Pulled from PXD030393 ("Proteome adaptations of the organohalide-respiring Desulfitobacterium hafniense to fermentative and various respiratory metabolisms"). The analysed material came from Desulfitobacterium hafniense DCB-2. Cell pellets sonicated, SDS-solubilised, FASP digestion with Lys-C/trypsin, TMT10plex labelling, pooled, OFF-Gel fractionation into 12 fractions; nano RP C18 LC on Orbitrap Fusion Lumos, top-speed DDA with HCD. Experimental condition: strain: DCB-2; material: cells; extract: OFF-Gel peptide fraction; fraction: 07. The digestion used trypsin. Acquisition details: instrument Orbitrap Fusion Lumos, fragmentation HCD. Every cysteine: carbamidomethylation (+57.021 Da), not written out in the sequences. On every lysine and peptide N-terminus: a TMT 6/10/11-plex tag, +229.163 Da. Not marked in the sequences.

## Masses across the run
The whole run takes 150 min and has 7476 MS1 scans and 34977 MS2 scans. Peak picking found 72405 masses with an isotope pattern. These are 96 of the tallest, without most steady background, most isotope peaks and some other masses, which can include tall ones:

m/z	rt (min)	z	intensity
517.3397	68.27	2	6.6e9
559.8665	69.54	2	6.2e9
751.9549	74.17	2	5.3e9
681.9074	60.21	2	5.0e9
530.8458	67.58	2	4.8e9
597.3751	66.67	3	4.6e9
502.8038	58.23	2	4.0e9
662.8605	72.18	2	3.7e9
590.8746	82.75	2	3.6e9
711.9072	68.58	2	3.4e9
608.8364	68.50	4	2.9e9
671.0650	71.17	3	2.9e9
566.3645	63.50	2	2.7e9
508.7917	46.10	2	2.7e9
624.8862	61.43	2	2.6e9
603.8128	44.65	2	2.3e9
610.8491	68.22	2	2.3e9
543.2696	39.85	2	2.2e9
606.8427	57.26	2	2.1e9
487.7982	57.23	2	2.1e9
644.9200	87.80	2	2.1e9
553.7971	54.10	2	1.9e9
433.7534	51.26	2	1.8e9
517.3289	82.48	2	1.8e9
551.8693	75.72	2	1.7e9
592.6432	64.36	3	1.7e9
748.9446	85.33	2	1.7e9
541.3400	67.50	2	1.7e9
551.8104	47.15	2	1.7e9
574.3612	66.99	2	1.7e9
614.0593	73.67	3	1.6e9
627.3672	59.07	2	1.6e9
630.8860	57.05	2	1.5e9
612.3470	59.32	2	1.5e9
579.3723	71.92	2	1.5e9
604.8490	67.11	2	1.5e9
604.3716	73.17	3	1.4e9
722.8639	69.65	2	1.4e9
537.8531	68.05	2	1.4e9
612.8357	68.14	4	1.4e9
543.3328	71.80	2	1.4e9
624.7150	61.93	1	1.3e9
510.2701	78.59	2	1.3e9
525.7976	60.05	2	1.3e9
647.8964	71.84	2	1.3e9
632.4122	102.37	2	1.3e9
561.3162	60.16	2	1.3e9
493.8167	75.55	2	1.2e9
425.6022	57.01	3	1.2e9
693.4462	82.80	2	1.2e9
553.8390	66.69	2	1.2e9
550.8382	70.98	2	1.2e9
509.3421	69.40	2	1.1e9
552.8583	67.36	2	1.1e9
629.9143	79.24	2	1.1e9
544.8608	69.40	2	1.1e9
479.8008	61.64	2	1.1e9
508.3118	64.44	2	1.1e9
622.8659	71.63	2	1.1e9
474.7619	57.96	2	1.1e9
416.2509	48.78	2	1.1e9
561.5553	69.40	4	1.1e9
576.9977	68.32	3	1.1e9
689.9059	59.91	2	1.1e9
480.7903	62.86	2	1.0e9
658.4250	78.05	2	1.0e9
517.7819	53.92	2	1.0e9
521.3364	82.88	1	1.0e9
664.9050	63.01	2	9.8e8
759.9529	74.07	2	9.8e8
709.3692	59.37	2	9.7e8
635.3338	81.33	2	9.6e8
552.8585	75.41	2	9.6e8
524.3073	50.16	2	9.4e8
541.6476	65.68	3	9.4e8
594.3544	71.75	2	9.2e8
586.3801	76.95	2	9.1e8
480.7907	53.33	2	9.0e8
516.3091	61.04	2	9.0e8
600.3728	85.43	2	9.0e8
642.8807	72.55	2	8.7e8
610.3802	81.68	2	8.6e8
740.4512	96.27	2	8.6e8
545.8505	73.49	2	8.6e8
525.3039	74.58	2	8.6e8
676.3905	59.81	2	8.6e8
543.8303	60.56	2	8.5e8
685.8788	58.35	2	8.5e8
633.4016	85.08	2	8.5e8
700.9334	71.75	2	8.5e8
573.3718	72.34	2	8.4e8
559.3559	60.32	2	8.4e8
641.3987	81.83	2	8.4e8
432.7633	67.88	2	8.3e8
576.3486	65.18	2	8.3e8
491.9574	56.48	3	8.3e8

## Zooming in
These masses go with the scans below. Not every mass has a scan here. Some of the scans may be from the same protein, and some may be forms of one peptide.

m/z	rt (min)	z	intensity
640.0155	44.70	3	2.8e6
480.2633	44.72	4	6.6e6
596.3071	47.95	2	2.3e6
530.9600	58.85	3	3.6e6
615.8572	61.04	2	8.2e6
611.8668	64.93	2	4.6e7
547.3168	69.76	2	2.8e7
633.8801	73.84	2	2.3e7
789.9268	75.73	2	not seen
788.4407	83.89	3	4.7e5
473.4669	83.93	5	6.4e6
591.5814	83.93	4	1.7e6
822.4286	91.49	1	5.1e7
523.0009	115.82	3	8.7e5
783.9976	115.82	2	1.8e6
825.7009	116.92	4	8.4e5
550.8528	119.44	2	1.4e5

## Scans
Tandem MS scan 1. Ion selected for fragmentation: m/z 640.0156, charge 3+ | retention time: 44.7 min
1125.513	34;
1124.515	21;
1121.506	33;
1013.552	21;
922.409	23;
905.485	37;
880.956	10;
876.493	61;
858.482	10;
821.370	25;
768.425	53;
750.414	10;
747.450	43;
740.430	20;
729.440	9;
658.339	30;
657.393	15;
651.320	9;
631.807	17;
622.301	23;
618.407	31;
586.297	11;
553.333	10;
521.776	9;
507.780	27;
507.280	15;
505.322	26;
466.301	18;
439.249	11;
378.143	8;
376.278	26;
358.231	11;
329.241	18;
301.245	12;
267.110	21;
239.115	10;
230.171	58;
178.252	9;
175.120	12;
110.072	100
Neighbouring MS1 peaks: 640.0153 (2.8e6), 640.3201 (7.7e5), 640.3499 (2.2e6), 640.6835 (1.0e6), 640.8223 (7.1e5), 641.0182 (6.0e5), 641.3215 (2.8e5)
Ion assignments: y1 +K at 376.278; y2 +E at 505.322; y3 +L at 618.407; y4 +E at 747.450; y5 +E at 876.493; y6 +H at 1013.552; y6^2+ at 507.280; b1 +V at 329.241; b2 +H at 466.301; b3 +S at 553.333; b5 +SQ at 768.425; b6 +H at 905.485; b7^2+ +H at 521.776; b8^2+ +E at 586.297; y4-H2O at 729.440; y5-H2O at 858.482; b5-H2O at 750.414; a1 at 301.245; a5 at 740.430; int HE-CO at 239.115; int HE at 267.110; H immonium at 110.072; intact tag at 230.171
First choice: VHSSQHHEELEK [99%]

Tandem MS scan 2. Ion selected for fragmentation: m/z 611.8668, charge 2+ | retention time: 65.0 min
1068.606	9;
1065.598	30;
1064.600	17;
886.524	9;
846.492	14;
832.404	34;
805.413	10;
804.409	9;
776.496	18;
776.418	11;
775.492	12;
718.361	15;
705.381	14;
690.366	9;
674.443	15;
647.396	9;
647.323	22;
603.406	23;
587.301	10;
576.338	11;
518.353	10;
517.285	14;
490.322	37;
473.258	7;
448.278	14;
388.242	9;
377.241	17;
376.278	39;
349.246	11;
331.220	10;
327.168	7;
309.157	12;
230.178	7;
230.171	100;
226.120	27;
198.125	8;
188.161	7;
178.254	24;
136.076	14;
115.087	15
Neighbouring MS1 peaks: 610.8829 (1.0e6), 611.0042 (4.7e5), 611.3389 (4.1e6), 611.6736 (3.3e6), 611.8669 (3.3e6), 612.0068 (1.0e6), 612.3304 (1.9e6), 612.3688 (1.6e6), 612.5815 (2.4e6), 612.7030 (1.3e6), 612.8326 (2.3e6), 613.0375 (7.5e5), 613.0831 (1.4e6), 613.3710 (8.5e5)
Ion assignments: y1 +K at 376.278; y3 +AA at 518.353; y4 +E at 647.396; y6 +AQ at 846.492; b1 +F at 377.241; b2 +A at 448.278; b3 +Q at 576.338; b4 +E at 705.381; b5 +A at 776.418; a1 at 349.246; intact tag at 230.171
First choice: FAQEAAK [99%]

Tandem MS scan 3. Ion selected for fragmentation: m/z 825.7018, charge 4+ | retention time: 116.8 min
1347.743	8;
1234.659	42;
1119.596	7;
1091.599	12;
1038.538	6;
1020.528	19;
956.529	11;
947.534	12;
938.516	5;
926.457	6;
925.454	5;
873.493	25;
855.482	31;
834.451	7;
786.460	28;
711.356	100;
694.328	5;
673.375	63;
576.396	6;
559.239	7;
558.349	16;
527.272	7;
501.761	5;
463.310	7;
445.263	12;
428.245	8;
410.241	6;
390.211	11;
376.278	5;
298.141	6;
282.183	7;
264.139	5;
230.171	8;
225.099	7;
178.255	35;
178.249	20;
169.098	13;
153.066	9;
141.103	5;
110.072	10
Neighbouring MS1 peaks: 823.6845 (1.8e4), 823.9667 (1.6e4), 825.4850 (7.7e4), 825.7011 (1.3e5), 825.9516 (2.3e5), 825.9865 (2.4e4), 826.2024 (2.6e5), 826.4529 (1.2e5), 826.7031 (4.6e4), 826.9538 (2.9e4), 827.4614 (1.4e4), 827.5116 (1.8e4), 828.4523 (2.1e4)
Ion assignments: y4 at 390.211; y5 +H at 527.272; y5^2+ at 264.139; y7 +PS at 711.356; y9 +VD at 925.454; y10 +I at 1038.538; y12 +PV at 1234.659; y13 +L at 1347.743; b2 +NT at 445.263; b3 +L at 558.349; b4 +D at 673.375; b5 +L at 786.460; b6 +S at 873.493; b7 +M(ox) at 1020.528; b8 +V at 1119.596; y7-NH3 at 694.328; y16-NH3^2+ at 834.451; b6-H2O at 855.482; b7-CH4SO at 956.529; a8 at 1091.599; int PA-CO at 141.103; int PA at 169.098; int SH at 225.099; int PAL at 282.183; int PALQ at 410.241; H immonium at 110.072; intact tag at 230.171; y9 iso1 at 926.457
First choice: NTLDLSM(ox)VPALQSLSHLPVIVDPSHGTGR [99%]

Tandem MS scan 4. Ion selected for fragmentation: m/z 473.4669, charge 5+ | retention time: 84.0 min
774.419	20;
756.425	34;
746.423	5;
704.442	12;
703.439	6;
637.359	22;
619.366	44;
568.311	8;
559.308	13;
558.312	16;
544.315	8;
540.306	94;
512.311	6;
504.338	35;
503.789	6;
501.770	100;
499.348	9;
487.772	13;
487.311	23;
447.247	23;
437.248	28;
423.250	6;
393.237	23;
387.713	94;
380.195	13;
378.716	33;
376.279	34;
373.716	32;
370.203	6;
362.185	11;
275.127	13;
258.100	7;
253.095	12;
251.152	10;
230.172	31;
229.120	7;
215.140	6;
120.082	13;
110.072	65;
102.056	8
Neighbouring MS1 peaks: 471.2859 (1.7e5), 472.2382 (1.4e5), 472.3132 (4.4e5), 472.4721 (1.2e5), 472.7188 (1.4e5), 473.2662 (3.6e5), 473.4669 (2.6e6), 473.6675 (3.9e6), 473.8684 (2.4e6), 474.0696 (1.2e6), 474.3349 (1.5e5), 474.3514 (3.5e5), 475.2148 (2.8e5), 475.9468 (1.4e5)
Ion assignments: y1 +K at 376.279; y2 +Q at 504.338; y3 +D at 619.366; y4 +H at 756.425; y4^2+ at 378.716; y5^2+ +H at 447.247; y6^2+ +L at 503.789; y7^2+ +E at 568.311; b1 +Y at 393.237; b2 +F at 540.306; b3 +P at 637.359; b4 +H at 774.419; b4^2+ at 387.713; b5^2+ +V at 437.248; b6^2+ +E at 501.770; b7^2+ +I at 558.312; y2-NH3 at 487.311; y4-NH3^2+ at 370.203; y7-H2O^2+ at 559.308; a2 at 512.311; a4 at 746.423; int VE at 229.120; int LH at 251.152; int HD at 253.095; int HH at 275.127; int ELH-H2O at 362.185; int ELH at 380.195; E immonium at 102.056; H immonium at 110.072; F immonium at 120.082; intact tag at 230.172
First choice: YFPHVEIIELHHDQK [99%]

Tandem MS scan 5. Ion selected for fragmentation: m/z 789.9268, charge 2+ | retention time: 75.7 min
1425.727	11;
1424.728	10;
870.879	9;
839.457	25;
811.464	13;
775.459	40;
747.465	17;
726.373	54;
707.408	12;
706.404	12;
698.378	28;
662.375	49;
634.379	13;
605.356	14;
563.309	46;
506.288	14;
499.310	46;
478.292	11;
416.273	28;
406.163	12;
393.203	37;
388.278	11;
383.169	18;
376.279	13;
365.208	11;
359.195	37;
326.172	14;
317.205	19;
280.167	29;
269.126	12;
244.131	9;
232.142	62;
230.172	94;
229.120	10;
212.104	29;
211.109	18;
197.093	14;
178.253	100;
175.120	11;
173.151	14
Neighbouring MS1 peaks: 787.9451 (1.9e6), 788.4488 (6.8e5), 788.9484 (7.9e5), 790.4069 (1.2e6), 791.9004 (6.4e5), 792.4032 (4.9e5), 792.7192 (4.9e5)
Ion assignments: y1 +R at 175.120; y2 +G at 232.142; b1 +M(diox) at 393.203; b2 +I at 506.288; b3 +V at 605.356; b4 +T at 706.404; a1 at 365.208; a2 at 478.292; intact tag at 230.172
First choice: M(diox)IVTTTPNIDGR [90%]

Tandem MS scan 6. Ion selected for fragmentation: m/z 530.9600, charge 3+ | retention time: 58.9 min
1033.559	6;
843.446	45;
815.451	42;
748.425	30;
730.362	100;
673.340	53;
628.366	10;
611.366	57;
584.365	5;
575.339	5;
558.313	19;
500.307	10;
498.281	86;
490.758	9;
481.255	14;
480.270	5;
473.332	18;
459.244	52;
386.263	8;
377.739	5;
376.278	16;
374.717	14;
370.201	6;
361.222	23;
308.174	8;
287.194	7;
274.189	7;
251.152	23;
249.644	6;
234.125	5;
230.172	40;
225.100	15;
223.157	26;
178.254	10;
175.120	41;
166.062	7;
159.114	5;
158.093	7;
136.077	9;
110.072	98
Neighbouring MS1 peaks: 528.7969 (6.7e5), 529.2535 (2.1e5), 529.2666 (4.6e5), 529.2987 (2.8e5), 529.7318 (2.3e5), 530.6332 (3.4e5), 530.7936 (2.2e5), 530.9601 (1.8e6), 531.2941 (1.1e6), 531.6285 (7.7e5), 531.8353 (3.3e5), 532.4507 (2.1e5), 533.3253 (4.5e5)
Ion assignments: y1 +R at 175.120; y2 +V at 274.189; y3 +S at 361.222; y4 +H at 498.281; y4^2+ at 249.644; y5 +I at 611.366; y6 +H at 748.425; y6^2+ at 374.717; y9 +DGI at 1033.559; b1 +G at 287.194; b3 +GD at 459.244; b4 +V at 558.313; b5 +D at 673.340; b6 +G at 730.362; b7 +I at 843.446; b8^2+ +H at 490.758; y1-NH3 at 158.093; y4-H2O at 480.270; y4-NH3 at 481.255; a7 at 815.451; int IH-CO at 223.157; int HS at 225.100; int IH at 251.152; int GIH at 308.174; H immonium at 110.072; intact tag at 230.172
First choice: GGDVDGIHIHSVR [99%]

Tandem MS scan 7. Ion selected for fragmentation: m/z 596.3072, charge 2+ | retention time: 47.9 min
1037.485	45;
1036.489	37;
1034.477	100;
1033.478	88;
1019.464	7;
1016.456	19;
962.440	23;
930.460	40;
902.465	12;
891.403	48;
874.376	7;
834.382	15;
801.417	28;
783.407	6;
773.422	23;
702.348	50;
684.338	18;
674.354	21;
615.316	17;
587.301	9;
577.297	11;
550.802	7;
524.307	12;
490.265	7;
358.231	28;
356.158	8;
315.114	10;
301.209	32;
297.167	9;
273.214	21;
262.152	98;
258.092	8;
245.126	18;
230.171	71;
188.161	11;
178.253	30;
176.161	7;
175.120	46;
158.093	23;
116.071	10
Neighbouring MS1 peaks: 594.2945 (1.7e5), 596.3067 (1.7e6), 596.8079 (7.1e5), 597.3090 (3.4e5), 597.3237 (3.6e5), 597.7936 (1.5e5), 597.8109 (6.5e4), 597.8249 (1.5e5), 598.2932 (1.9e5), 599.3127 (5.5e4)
Ion assignments: y1 +R at 175.120; y2 +S at 262.152; y4 +VE at 490.265; y5 +S at 577.297; y7 +PC at 834.382; y8 +G at 891.403; b1 +A at 301.209; b2 +G at 358.231; b4 +PC at 615.316; b5 +S at 702.348; b6 +V at 801.417; b7 +E at 930.460; y1-NH3 at 158.093; y2-NH3 at 245.126; y8-NH3 at 874.376; b5-H2O at 684.338; b6-H2O at 783.407; a1 at 273.214; a5 at 674.354; a6 at 773.422; a7 at 902.465; p-H2O^2+ at 587.301; int PC at 258.092; int GPC at 315.114; intact tag at 230.171
First choice: AGPCSVESR [99%]

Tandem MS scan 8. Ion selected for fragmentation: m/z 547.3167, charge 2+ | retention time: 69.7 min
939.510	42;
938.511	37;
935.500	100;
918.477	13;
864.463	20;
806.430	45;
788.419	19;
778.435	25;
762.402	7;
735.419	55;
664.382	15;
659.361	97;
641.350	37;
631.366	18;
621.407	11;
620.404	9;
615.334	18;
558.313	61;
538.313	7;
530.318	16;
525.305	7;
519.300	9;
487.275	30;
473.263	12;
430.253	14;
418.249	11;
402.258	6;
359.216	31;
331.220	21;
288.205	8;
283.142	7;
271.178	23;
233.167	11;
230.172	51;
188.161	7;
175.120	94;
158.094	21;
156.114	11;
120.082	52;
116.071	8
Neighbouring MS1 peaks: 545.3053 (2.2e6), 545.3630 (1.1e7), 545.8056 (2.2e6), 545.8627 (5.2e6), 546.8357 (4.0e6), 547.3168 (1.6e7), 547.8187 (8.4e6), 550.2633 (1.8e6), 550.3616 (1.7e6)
Ion assignments: y1 +R at 175.120; y2 +L at 288.205; y6 at 664.382; y7 +A at 735.419; b1 +E at 359.216; b2 +A at 430.253; b3 +G at 487.275; b4 +A at 558.313; b5 +T at 659.361; b6 +F at 806.430; y1-NH3 at 158.094; y2-NH3 at 271.178; y3-NH3 at 418.249; y4-NH3 at 519.300; b5-H2O at 641.350; b6-H2O at 788.419; a1 at 331.220; a2 at 402.258; a4 at 530.318; a5 at 631.366; a6 at 778.435; p-H2O^2+ at 538.313; F immonium at 120.082; intact tag at 230.172
First choice: EAGATFLR [99%]

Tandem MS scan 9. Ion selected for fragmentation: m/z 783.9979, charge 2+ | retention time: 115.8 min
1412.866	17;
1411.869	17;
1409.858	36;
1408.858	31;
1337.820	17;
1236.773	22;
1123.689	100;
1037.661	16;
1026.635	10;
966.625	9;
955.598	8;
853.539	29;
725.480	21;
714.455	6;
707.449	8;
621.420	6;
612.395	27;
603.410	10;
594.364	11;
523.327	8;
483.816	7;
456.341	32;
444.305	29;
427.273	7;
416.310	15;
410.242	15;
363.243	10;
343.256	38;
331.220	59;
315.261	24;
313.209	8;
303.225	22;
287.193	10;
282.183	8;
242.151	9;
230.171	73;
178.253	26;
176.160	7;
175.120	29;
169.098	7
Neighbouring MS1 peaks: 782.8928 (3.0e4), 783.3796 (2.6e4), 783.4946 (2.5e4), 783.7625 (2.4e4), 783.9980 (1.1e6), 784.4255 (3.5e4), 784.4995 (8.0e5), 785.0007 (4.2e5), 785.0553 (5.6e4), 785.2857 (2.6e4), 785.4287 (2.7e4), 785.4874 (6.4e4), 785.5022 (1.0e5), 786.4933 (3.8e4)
Ion assignments: y1 +R at 175.120; y6 at 714.455; y8 +LQ at 955.598; y9 +A at 1026.635; y10 +P at 1123.689; y11 +L at 1236.773; b1 +T at 331.220; b2 +L at 444.305; b4 +PA at 612.395; b5 +L at 725.480; b6 +Q at 853.539; b7 +L at 966.625; b8 +A at 1037.661; a1 at 303.225; a2 at 416.310; int PA at 169.098; int LQ at 242.151; int LPA at 282.183; int PALQ at 410.242; int PALQL at 523.327; int PALQLA at 594.364; intact tag at 230.171
First choice: TLPALQLAILER [99%]

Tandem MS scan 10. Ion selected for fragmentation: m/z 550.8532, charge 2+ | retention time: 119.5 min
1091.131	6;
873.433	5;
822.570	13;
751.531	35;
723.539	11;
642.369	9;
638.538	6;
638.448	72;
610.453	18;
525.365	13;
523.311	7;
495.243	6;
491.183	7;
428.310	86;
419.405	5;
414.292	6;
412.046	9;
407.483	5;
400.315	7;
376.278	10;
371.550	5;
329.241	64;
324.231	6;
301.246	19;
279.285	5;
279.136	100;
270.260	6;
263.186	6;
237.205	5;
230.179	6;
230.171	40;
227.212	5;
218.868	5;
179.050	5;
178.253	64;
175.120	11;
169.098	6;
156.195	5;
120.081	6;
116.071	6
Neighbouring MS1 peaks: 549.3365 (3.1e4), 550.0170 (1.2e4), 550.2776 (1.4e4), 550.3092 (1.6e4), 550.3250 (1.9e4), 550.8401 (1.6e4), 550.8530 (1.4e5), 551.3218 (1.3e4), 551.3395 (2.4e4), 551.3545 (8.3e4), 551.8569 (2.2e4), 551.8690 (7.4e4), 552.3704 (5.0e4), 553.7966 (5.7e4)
Ion assignments: y2 +PY at 279.136; b1 +V at 329.241; b2 +V at 428.310; b3 +P at 525.365; b4 +I at 638.448; b5 +L at 751.531; b6 +A at 822.570; a1 at 301.246; a2 at 400.315; a4 at 610.453; a5 at 723.539; int AP at 169.098; int PIL at 324.231; intact tag at 230.171
First choice: VVPILAPY [99%]

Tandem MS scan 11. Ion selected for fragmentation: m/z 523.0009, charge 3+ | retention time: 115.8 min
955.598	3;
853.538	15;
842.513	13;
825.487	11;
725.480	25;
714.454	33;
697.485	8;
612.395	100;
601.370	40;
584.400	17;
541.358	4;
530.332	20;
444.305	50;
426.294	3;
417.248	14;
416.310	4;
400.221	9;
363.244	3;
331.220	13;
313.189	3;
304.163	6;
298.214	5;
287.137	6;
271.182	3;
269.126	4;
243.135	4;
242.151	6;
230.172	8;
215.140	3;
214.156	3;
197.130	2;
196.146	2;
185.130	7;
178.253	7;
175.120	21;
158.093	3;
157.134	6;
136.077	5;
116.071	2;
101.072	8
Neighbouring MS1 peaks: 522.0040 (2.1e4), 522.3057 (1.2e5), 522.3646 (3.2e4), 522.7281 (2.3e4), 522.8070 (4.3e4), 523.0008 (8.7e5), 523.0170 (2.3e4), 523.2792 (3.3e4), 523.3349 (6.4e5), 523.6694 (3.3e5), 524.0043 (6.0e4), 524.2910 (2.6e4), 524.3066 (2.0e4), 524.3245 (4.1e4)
The same neutral mass as scan 9, in a different charge state and at about the same time. Recurring here: that scan's b1, b2, b4, b5, b6, y1, y6 and y8.
Ion assignments: y1 +R at 175.120; y2 +E at 304.163; y3 +L at 417.248; y4 +I at 530.332; y5 +A at 601.370; y6 +L at 714.454; y7 +Q at 842.513; y8 +L at 955.598; b1 +T at 331.220; b2 +L at 444.305; b3 +P at 541.358; b4 +A at 612.395; b5 +L at 725.480; b6 +Q at 853.538; y1-NH3 at 158.093; y2-NH3 at 287.137; y3-NH3 at 400.221; y7-NH3 at 825.487; b2-H2O at 426.294; a2 at 416.310; a4 at 584.400; a5 at 697.485; int AL-CO at 157.134; int AL at 185.130; int LQ-CO at 214.156; int LE-CO at 215.140; int LQ at 242.151; int LE at 243.135; int LAI at 298.214; int ALQ at 313.189; Q immonium at 101.072; intact tag at 230.172
First choice: TLPALQLAILER [99%]

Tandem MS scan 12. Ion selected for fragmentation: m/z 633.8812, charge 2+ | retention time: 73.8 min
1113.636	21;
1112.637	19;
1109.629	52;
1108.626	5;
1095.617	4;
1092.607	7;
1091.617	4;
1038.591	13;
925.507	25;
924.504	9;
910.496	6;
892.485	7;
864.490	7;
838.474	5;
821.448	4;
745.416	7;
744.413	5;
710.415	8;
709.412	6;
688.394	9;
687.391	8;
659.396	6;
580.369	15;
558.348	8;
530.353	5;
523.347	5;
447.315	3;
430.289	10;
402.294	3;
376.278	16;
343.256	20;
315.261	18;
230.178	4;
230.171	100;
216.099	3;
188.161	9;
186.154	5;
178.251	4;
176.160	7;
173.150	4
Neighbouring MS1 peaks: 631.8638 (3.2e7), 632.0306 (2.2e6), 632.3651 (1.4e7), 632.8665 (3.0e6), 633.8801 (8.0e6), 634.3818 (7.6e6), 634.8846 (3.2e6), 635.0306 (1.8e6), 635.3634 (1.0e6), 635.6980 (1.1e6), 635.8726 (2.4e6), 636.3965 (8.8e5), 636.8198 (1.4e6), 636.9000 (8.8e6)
Ion assignments: y1 +K at 376.278; y2 +F at 523.347; y3 +G at 580.369; y4 +E at 709.412; y6 +SQ at 924.504; b1 +L at 343.256; b2 +S at 430.289; b3 +Q at 558.348; b4 +E at 687.391; b5 +G at 744.413; a1 at 315.261; a2 at 402.294; a3 at 530.353; a4 at 659.396; intact tag at 230.171
First choice: LSQEGFK [99%]

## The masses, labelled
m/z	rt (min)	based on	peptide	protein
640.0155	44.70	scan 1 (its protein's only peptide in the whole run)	VHSSQHHEELEK	t-SNARE coiled-coil homology domain-containing protein (B8FRE1) (rests on one peptide)
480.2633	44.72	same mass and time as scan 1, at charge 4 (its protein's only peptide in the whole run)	VHSSQHHEELEK	t-SNARE coiled-coil homology domain-containing protein (B8FRE1) (rests on one peptide)
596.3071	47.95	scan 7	AGPCSVESR	Phospho-2-dehydro-3-deoxyheptonate aldolase (B8FPI0)
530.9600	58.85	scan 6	GGDVDGIHIHSVR	dapB
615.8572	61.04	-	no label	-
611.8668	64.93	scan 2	FAQEAAK	dapB
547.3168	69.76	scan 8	EAGATFLR	Phospho-2-dehydro-3-deoxyheptonate aldolase (B8FPI0)
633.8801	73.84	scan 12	LSQEGFK	Phospho-2-dehydro-3-deoxyheptonate aldolase (B8FPI0)
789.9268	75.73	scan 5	M(diox)IVTTTPNIDGR	Dhaf_3855
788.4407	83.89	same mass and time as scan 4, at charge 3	YFPHVEIIELHHDQK	dapB
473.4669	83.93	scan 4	YFPHVEIIELHHDQK	dapB
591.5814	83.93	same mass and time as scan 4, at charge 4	YFPHVEIIELHHDQK	dapB
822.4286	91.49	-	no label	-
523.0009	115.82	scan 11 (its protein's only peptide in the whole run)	TLPALQLAILER	16S rRNA (cytosine(967)-C(5))-methyltransferase (B8FS79) (rests on one peptide)
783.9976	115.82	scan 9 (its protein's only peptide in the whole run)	TLPALQLAILER	16S rRNA (cytosine(967)-C(5))-methyltransferase (B8FS79) (rests on one peptide)
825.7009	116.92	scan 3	NTLDLSM(ox)VPALQSLSHLPVIVDPSHGTGR	Phospho-2-dehydro-3-deoxyheptonate aldolase (B8FPI0)
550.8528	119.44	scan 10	VVPILAPY	Phospho-2-dehydro-3-deoxyheptonate aldolase (B8FPI0)

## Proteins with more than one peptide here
- Scans 2, 4 and 6: 3 peptides of 4-hydroxy-tetrahydrodipicolinate reductase (dapB, B8FQZ3). These scans cover residues 139-160 and 198-210 of its 267 residues.
- Scans 3, 7, 8, 10 and 12: 5 peptides of Phospho-2-dehydro-3-deoxyheptonate aldolase (Dhaf_3394, B8FPI0). These scans cover residues 21-27, 62-69, 99-107, 119-126 and 248-276 of its 342 residues.